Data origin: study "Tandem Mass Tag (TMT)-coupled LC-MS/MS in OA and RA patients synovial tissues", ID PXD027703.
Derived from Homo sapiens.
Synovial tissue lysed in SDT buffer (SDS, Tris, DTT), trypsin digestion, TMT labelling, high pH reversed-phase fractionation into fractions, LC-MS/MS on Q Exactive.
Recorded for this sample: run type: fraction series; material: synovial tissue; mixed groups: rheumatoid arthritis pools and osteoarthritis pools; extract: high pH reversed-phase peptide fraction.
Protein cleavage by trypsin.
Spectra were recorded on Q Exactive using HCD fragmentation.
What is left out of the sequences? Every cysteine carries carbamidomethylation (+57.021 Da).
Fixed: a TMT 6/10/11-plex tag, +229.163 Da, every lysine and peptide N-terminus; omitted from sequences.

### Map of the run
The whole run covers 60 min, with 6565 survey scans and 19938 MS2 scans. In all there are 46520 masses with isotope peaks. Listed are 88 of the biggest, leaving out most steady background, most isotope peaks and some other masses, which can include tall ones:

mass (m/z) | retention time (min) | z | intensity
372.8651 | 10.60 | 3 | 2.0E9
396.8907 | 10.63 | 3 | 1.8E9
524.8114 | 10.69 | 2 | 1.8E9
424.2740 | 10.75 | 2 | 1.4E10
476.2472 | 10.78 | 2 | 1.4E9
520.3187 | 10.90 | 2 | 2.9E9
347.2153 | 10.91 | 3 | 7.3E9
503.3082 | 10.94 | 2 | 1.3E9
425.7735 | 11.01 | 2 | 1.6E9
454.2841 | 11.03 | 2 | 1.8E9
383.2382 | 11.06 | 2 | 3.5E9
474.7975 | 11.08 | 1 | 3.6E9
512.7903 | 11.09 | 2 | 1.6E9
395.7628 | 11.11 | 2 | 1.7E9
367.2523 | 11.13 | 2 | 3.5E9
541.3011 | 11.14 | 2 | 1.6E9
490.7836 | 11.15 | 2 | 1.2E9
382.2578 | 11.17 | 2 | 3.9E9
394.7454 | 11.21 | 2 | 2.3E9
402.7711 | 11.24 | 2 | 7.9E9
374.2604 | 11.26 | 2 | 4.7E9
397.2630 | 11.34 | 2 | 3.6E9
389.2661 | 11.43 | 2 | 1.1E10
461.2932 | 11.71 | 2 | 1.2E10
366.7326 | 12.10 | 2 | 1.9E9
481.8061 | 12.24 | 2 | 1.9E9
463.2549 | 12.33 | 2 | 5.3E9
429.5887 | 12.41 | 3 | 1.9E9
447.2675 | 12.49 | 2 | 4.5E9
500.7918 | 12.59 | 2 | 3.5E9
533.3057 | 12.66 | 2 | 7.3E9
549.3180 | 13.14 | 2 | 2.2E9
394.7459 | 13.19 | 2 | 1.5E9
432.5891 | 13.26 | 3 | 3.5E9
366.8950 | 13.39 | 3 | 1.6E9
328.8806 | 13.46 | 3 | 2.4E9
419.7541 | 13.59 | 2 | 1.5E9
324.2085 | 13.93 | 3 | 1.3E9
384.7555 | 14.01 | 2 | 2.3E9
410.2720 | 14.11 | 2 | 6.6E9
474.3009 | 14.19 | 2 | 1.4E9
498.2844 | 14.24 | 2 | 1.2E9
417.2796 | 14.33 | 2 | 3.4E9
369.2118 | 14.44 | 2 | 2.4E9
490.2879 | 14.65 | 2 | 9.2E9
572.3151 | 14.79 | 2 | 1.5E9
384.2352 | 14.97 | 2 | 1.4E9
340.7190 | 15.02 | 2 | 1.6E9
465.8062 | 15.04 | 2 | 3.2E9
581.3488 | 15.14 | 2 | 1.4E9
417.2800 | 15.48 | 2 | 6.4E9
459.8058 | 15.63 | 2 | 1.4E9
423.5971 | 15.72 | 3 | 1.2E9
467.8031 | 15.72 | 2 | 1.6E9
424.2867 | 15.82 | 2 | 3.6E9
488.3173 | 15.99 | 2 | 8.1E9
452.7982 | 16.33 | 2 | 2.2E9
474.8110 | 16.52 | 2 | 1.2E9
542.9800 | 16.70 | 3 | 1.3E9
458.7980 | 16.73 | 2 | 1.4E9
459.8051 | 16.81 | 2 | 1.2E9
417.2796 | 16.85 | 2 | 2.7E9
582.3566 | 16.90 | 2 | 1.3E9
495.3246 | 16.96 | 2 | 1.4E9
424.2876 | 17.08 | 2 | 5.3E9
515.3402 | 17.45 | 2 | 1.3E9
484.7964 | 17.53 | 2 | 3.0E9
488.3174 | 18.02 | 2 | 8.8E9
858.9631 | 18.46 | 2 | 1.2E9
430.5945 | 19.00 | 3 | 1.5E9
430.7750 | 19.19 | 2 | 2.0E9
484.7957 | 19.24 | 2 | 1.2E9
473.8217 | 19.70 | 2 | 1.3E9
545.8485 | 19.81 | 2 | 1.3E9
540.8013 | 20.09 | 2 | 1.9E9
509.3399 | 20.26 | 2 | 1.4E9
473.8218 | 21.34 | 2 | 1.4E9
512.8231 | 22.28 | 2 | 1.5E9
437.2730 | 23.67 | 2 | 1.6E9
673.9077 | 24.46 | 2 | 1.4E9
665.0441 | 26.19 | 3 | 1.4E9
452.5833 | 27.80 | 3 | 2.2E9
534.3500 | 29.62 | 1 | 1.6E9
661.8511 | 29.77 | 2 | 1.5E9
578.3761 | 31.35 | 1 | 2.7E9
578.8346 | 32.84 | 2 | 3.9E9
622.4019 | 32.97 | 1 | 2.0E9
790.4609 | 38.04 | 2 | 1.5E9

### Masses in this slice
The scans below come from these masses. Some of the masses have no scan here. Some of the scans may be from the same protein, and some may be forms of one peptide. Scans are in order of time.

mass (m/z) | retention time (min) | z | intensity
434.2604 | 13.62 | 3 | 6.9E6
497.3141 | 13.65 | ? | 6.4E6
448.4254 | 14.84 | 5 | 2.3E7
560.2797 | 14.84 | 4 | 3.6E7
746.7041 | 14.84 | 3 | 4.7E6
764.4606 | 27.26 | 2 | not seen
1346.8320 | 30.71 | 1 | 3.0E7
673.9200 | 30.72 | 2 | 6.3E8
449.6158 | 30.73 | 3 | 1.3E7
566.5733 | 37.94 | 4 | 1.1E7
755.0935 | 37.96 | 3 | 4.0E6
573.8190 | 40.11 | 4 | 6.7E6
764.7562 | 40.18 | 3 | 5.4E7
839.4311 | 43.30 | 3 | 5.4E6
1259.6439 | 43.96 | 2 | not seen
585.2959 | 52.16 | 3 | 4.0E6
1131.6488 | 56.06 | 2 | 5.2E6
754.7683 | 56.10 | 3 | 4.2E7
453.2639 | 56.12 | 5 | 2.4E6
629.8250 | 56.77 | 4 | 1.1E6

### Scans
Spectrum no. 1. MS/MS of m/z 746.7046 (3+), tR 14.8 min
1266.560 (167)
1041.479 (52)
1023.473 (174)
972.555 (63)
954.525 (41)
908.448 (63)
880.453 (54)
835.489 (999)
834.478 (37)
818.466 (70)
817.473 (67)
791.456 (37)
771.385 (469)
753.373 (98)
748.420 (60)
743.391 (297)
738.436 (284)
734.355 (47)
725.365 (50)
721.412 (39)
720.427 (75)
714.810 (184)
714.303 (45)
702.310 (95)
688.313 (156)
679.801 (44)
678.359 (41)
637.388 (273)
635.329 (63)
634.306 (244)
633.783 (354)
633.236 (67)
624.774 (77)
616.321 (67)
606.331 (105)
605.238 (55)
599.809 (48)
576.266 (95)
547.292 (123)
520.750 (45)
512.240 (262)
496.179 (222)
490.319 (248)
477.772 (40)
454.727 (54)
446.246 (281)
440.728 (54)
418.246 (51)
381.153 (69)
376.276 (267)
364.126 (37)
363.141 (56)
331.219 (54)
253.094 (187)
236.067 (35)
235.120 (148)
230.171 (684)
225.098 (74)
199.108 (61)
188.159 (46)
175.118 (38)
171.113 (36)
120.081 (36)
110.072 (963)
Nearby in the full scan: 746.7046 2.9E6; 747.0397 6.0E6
Sequence: TDTSHHDQDHPTFNK (prob. 99%)
Fragment assignments: 110.07 Imm-H, 120.08 Imm-F, 171.11 internal-PT-CO, 199.11 internal-PT, 225.10 internal-SH, 230.17 whole tag, 235.12 internal-HP, 253.09 internal-HD, 331.22 b1, 376.28 y1, 381.15 internal-HDQ, 418.25 y5++, 446.25 b2, 454.73 b6++, 477.77 y6-H2O++, 490.32 y2, 496.18 internal-HDQD, 512.24 b7++, 547.29 b3, 576.27 b8++, 599.81 y8-NH3++, 616.32 b4-H2O, 624.77 b9-H2O++, 633.78 b9++, 637.39 y3, 702.31 b10++, 720.43 y4-H2O, 721.41 y4-NH3, 725.37 y10-H2O++, 738.44 y4, 743.39 a5, 753.37 b5-H2O, 771.39 b5, 817.47 y5-H2O, 818.47 y5-NH3, 835.49 y5, 880.45 a6, 908.45 b6, 972.56 y6, 1023.47 b7, 1266.56 b9

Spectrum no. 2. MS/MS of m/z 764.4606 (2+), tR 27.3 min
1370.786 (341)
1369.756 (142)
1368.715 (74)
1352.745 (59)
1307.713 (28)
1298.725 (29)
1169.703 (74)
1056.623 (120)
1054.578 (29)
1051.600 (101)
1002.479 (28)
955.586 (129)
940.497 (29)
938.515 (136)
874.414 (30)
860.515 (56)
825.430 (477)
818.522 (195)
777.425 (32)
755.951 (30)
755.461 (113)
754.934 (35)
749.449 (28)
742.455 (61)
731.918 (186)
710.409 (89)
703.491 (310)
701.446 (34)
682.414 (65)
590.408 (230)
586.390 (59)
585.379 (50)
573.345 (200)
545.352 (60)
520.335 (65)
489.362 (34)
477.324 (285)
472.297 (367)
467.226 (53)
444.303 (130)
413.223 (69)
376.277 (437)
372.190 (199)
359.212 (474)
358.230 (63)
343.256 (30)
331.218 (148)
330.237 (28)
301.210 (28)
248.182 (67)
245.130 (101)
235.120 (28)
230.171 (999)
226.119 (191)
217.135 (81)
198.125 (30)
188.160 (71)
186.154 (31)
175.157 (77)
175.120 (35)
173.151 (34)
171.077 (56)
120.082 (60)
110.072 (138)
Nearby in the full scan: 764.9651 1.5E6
Sequence: ELTHDIITK (prob. 99%)
Fragment assignments: 110.07 Imm-H, 230.17 whole tag, 331.22 a1, 359.21 b1, 376.28 y1, 413.22 b5++, 444.30 a2, 467.23 internal-LTHD, 472.30 b2, 477.32 y2, 545.35 a3, 573.35 b3, 590.41 y3, 682.41 a4, 703.49 y4, 710.41 b4, 755.46 precursor-H2O++, 755.95 precursor-NH3++, 818.52 y5, 825.43 b5, 938.52 b6, 955.59 y6, 1051.60 b7, 1056.62 y7, 1169.70 y8

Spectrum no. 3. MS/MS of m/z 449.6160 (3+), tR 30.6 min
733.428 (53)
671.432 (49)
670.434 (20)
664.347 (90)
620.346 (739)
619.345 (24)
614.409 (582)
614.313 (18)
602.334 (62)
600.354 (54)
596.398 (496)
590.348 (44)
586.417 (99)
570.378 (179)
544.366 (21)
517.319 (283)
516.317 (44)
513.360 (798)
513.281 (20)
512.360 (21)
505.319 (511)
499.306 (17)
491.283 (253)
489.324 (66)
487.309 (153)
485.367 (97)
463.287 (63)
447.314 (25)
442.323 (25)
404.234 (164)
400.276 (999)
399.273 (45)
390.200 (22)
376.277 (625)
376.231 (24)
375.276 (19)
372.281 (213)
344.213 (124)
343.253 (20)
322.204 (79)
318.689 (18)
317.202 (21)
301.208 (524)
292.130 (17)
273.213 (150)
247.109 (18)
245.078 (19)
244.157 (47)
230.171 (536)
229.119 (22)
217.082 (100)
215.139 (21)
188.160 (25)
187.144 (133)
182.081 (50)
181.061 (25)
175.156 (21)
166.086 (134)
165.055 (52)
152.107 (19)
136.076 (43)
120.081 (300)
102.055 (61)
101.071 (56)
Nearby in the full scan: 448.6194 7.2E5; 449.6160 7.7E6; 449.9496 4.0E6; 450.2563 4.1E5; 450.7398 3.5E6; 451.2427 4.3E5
Sequence: AVLTIDEK (prob. 99%)
Fragment assignments: 102.06 Imm-E, 187.14 internal-LT-CO, 215.14 internal-LT, 217.08 internal-DE-CO, 229.12 internal-ID, 230.17 whole tag, 244.16 y2-H2O++, 245.08 internal-DE, 273.21 a1, 301.21 b1, 372.28 a2, 376.28 y1, 400.28 b2, 485.37 a3, 487.31 y2-H2O, 505.32 y2, 513.36 b3, 586.42 a4, 596.40 b4-H2O, 602.33 y3-H2O, 614.41 b4, 620.35 y3, 733.43 y4

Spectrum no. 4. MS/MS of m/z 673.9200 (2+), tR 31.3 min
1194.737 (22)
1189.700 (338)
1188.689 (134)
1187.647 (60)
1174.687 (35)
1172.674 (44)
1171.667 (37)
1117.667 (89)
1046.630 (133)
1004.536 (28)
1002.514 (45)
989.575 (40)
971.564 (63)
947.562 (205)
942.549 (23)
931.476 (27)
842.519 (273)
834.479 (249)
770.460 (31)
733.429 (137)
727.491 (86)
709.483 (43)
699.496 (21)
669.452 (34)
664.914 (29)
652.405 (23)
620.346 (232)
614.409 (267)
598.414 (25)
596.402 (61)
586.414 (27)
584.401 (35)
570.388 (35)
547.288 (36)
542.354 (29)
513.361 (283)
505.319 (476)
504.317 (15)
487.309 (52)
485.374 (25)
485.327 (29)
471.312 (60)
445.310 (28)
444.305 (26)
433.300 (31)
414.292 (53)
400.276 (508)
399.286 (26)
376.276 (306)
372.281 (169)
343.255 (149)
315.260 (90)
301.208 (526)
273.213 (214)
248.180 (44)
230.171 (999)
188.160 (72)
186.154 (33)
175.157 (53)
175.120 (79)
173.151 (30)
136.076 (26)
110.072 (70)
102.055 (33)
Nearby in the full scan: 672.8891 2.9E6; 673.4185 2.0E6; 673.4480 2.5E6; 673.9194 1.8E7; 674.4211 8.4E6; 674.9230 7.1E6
The same neutral mass as scan 3, in a different charge state. Recurring here: that scan's b1, b2, b3, b4, y1, y2, y3 and y4.
Sequence: AVLTIDEK (prob. 99%)
Fragment assignments: 102.06 Imm-E, 230.17 whole tag, 273.21 a1, 301.21 b1, 372.28 a2, 376.28 y1, 400.28 b2, 487.31 y2-H2O, 505.32 y2, 513.36 b3, 586.41 a4, 596.40 b4-H2O, 614.41 b4, 620.35 y3, 664.91 precursor-H2O++, 699.50 a5, 709.48 b5-H2O, 727.49 b5, 733.43 y4, 834.48 y5, 842.52 b6, 947.56 y6, 971.56 b7, 1046.63 y7

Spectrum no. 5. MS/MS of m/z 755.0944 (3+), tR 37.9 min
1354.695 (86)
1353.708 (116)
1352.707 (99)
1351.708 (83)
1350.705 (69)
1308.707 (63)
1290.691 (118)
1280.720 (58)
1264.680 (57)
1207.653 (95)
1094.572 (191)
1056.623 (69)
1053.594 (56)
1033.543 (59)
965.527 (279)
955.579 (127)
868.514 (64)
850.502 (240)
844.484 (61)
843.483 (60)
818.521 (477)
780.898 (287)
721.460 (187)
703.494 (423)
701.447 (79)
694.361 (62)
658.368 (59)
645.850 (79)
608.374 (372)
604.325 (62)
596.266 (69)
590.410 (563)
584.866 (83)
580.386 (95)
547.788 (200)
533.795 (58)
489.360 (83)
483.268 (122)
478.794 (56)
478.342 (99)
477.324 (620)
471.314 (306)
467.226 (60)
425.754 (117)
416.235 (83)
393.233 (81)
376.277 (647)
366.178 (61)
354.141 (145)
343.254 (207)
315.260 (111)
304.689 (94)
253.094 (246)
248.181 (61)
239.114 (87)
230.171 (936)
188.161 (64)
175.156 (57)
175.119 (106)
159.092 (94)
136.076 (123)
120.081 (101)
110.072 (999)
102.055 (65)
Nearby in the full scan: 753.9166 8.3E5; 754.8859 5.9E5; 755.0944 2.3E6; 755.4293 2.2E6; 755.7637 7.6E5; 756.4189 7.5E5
Relative to scan 2, the neutral mass is about 735.35 Da heavier. Recurring here: scan 2's y1, y2, y3, y4, y5, y6 and y7. Moved by the same mass, divided by the ion's charge: that scan's b1 to 1094.57 (b7 here), b2 to 1207.65 (b8 here), b3 to 1308.71 (b9 here), b5++ to 780.90 (b11++ here).
Sequence: LQHLEN(+0.98)ELTHDIITK (prob. 99%)
Fragment assignments: 102.06 Imm-E, 110.07 Imm-H, 230.17 whole tag, 239.11 internal-TH, 253.09 internal-HD, 304.69 b3++, 315.26 a1, 343.25 b1, 354.14 internal-THD, 366.18 internal-HDI, 376.28 y1, 425.75 b5++, 467.23 internal-LTHD, 471.31 b2, 477.32 y2, 483.27 b6++, 547.79 b7++, 590.41 y3, 604.33 b8++, 608.37 b3, 645.85 b9-H2O++, 703.49 y4, 721.46 b4, 780.90 b11++, 818.52 y5, 850.50 b5, 955.58 y6, 965.53 b6, 1056.62 y7, 1094.57 b7, 1207.65 b8, 1290.69 b9-H2O, 1308.71 b9

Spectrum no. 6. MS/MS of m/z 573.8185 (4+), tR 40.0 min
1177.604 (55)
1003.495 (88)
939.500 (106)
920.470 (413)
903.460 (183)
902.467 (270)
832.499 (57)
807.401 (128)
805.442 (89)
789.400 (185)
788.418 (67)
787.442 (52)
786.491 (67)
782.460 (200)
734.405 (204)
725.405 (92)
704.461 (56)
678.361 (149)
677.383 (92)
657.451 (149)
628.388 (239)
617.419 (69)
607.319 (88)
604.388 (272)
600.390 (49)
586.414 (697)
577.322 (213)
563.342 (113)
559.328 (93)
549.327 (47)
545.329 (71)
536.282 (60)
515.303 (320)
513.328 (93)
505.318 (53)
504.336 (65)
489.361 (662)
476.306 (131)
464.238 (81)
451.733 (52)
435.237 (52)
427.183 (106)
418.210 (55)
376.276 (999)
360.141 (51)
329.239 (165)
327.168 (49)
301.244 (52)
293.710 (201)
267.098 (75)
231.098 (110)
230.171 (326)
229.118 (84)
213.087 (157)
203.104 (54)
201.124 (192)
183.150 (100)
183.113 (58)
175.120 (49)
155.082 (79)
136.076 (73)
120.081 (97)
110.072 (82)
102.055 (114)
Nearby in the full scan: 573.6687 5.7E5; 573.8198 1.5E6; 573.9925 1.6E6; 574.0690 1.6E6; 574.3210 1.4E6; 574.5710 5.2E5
Sequence: VFSNGADLSGVTEEAPLK (prob. 99%)
Fragment assignments: 102.06 Imm-E, 120.08 Imm-F, 183.11 internal-LS-H2O, 201.12 internal-LS, 203.10 internal-TE-CO, 213.09 internal-TE-H2O, 229.12 internal-DL, 230.17 whole tag, 231.10 internal-TE, 293.71 y3++, 301.24 a1, 329.24 b1, 360.14 internal-TEE, 376.28 y1, 427.18 internal-EEAP, 476.31 b2, 489.36 y2, 545.33 b3-H2O, 549.33 y8-H2O++, 563.34 b3, 586.41 y3, 657.45 y4, 677.38 b4, 734.41 b5, 786.49 y5, 788.42 b6-NH3, 805.44 b6, 920.47 b7, 1177.60 b10

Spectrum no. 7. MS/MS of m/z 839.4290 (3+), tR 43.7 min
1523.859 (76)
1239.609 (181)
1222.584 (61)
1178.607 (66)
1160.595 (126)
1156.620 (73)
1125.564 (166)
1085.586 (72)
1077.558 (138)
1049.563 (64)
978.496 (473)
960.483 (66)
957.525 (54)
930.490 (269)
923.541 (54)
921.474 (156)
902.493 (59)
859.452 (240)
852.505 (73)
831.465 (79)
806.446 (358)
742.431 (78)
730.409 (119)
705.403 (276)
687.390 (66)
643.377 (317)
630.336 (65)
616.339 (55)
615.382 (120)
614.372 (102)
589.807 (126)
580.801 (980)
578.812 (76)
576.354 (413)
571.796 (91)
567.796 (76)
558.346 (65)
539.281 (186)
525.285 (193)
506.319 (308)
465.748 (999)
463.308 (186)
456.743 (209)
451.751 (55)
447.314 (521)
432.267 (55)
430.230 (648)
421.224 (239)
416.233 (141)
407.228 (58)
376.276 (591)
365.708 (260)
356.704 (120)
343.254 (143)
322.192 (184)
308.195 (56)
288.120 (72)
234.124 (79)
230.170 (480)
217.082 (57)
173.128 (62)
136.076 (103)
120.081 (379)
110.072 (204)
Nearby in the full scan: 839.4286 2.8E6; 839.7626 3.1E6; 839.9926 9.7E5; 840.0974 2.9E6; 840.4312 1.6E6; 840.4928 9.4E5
Sequence: LYHSEAFTVNFGDTEEAK (prob. 99%)
Fragment assignments: 110.07 Imm-H, 120.08 Imm-F, 136.08 Imm-Y, 217.08 internal-SE, 230.17 whole tag, 288.12 internal-SEA, 322.19 b3++, 343.25 b1, 356.70 b4-H2O++, 365.71 b4++, 376.28 y1, 421.22 b5-H2O++, 430.23 b5++, 447.31 y2, 456.74 b6-H2O++, 465.75 b6++, 506.32 b2, 539.28 b7++, 558.35 y3-H2O, 576.35 y3, 580.80 b8-H2O++, 589.81 b8++, 615.38 a3, 630.34 b9-H2O++, 643.38 b3, 687.39 y4-H2O, 705.40 y4, 730.41 b4, 806.45 y5, 859.45 b5, 902.49 a6, 921.47 y6, 930.49 b6, 960.48 y7-H2O, 978.50 y7, 1049.56 a7, 1077.56 b7, 1125.56 y8, 1160.60 b8-H2O, 1178.61 b8, 1222.58 y9-NH3, 1239.61 y9

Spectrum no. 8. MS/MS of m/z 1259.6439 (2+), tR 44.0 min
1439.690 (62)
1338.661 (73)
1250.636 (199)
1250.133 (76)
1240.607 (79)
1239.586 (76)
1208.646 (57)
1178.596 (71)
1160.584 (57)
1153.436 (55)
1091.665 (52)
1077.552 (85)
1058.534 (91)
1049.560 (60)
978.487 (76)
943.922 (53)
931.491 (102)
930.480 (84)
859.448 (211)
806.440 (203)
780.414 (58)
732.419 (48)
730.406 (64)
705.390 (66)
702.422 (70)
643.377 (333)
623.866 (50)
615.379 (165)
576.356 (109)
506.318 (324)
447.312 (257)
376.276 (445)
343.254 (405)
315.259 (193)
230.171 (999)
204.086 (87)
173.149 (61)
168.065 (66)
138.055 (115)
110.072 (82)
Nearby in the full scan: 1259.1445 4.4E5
Sequence: LYHSEAFTVNFGDTEEAK as its M+2 isotope (prob. 99%)
Fragment assignments: 110.07 Imm-H, 230.17 whole tag, 315.26 a1, 343.25 b1, 376.28 y1, 447.31 y2, 506.32 b2, 576.36 y3, 615.38 a3, 643.38 b3, 705.39 y4, 730.41 b4, 806.44 y5, 859.45 b5, 930.48 b6, 931.49 b6 isotope, 978.49 y7, 1049.56 a7, 1077.55 b7, 1160.58 b8-H2O, 1178.60 b8, 1239.59 y9, 1250.13 precursor-NH3++, 1250.64 precursor-NH3++ isotope, 1338.66 y10

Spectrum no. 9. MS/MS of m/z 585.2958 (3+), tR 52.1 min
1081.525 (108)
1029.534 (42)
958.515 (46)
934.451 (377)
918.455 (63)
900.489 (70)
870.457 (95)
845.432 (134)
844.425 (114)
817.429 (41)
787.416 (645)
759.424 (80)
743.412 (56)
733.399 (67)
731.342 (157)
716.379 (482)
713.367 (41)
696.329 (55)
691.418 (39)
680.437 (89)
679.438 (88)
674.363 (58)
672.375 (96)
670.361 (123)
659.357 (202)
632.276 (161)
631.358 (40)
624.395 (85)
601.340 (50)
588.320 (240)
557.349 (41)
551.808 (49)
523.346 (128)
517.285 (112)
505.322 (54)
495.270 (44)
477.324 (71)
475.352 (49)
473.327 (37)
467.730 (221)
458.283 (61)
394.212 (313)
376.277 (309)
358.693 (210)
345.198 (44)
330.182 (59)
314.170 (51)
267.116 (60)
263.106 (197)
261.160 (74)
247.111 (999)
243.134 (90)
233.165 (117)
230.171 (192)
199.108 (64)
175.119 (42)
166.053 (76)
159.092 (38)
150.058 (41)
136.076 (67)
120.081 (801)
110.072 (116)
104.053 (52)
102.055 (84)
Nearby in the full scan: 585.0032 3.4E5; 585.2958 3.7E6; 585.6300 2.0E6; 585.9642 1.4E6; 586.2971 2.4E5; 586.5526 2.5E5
Sequence: GTEAAGAM(+15.99)FLEAIPM (prob. 99%)
Fragment assignments: 102.06 Imm-E, 104.05 Imm-M, 120.08 Imm-F, 150.06 y1, 230.17 whole tag, 233.17 internal-FL-CO, 243.13 internal-LE, 247.11 y2, 261.16 internal-FL, 314.17 internal-LEA, 517.29 b3, 588.32 b4, 631.36 a5, 659.36 b5, 716.38 b6, 759.42 a7, 787.42 b7, 870.46 b8-CH4SO, 934.45 b8, 1081.53 b9

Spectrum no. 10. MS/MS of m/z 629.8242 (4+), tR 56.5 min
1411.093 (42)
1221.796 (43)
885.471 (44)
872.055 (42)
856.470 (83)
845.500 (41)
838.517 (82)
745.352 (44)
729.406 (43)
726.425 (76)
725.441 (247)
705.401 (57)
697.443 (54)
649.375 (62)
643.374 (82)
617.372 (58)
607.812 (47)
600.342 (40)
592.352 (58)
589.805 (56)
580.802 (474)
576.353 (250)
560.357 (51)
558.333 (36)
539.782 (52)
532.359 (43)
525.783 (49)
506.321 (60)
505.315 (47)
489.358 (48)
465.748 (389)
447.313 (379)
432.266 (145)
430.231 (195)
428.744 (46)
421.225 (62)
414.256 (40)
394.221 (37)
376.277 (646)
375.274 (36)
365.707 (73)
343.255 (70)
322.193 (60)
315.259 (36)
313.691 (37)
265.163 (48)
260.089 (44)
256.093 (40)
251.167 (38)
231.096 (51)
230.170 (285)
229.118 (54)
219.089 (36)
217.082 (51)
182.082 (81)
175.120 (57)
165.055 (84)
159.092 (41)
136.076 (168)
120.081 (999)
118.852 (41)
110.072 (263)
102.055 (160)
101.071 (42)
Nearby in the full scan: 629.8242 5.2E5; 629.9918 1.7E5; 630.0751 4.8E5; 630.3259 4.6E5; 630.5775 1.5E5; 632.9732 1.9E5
The same neutral mass as scan 7, in a different charge state, but 13 min later. The peaks in common include scan 7's b4++, b5++, b6++, b8++, y1, y2, y3 and y4.
Sequence: LYHSEAFTVNFGDTEEAK (prob. 99%)
Fragment assignments: 102.06 Imm-E, 110.07 Imm-H, 120.08 Imm-F, 136.08 Imm-Y, 217.08 internal-SE, 230.17 whole tag, 231.10 internal-TE, 315.26 a1, 322.19 b3++, 343.26 b1, 365.71 b4++, 376.28 y1, 421.23 b5-H2O++, 430.23 b5++, 447.31 y2, 465.75 b6++, 506.32 b2, 576.35 y3, 580.80 b8-H2O++, 589.81 b8++, 643.37 b3, 705.40 y4

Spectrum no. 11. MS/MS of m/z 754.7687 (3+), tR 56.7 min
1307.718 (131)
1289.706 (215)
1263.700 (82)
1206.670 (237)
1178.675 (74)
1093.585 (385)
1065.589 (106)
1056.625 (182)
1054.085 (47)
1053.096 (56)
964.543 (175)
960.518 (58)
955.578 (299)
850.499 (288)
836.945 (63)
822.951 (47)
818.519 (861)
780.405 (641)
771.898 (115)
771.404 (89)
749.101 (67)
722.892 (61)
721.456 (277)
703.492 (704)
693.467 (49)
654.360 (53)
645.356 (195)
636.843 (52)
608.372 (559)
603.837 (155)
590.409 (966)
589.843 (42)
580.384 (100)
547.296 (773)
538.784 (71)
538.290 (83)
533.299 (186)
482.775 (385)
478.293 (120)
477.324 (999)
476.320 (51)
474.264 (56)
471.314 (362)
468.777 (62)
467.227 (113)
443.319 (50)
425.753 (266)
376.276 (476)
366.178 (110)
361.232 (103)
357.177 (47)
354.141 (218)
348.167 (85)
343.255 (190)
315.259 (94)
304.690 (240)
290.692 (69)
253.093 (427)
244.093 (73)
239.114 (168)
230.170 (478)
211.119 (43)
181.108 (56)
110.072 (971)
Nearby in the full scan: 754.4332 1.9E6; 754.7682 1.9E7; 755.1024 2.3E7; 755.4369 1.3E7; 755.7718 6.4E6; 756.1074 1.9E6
Against scan 5, this peptide measures about 0.98 Da lighter. Shared peaks include scan 5's b5++, y1, y2, y3, y4, y5, y6 and y7. Moved by the same mass, divided by the ion's charge: that scan's b6 to 964.54, b6++ to 482.78, b7 to 1093.59, b7++ to 547.30, b8 to 1206.67.
Sequence: LQHLENELTHDIITK (prob. 99%)
Fragment assignments: 110.07 Imm-H, 211.12 internal-TH-CO, 230.17 whole tag, 239.11 internal-TH, 244.09 internal-EN, 253.09 internal-HD, 304.69 b3++, 315.26 a1, 343.26 b1, 354.14 internal-THD, 357.18 internal-LEN, 361.23 b4++, 366.18 internal-HDI, 376.28 y1, 425.75 b5++, 443.32 a2, 467.23 internal-LTHD, 471.31 b2, 474.26 b6-NH3++, 477.32 y2, 478.29 y6++, 482.78 b6++, 538.29 b7-H2O++, 538.78 b7-NH3++, 547.30 b7++, 590.41 y3, 603.84 b8++, 608.37 b3, 645.36 b9-H2O++, 654.36 b9++, 693.47 a4, 703.49 y4, 721.46 b4, 722.89 b10++, 771.40 b11-H2O++, 771.90 b11-NH3++, 780.41 b11++, 818.52 y5, 836.95 b12++, 850.50 b5, 955.58 y6, 960.52 y14++, 964.54 b6, 1056.63 y7, 1065.59 a7, 1093.59 b7, 1178.68 a8, 1206.67 b8, 1289.71 b9-H2O, 1307.72 b9

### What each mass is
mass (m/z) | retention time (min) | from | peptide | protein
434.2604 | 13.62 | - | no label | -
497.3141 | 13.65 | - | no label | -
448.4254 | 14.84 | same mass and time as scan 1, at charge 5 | TDTSHHDQDHPTFNK | SERPINA1
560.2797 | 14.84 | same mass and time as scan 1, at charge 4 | TDTSHHDQDHPTFNK | SERPINA1
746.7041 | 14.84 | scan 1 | TDTSHHDQDHPTFNK | SERPINA1
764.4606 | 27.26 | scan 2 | ELTHDIITK | SERPINA1
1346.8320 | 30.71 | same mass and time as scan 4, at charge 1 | AVLTIDEK | SERPINA1 (or a close relative)
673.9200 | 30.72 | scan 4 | AVLTIDEK | SERPINA1 (or a close relative)
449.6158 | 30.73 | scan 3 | AVLTIDEK | SERPINA1 (or a close relative)
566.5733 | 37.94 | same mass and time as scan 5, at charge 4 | LQHLEN(+0.98)ELTHDIITK | SERPINA1
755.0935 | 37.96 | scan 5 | LQHLEN(+0.98)ELTHDIITK | SERPINA1
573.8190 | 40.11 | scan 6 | VFSNGADLSGVTEEAPLK | SERPINA1
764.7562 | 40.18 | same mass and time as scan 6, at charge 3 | VFSNGADLSGVTEEAPLK | SERPINA1
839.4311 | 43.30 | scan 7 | LYHSEAFTVNFGDTEEAK | SERPINA1
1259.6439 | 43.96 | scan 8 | LYHSEAFTVNFGDTEEAK as its M+2 isotope | SERPINA1
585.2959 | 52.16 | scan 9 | GTEAAGAM(+15.99)FLEAIPM | SERPINA1
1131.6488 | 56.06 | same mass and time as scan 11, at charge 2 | LQHLENELTHDIITK | SERPINA1
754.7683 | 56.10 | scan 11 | LQHLENELTHDIITK | SERPINA1
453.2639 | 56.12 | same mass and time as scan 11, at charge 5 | LQHLENELTHDIITK | SERPINA1
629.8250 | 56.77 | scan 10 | LYHSEAFTVNFGDTEEAK | SERPINA1

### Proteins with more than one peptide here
- Scans 1, 2, 3, 4, 5, 6, 7, 8, 9, 10 and 11: 7 peptides of Alpha-1-antitrypsin (SERPINA1, P01009). These scans cover residues 35-49, 161-178, 284-298, 335-352 and 360-382 of its 418 residues. 1 of the peptides could also come from a close relative.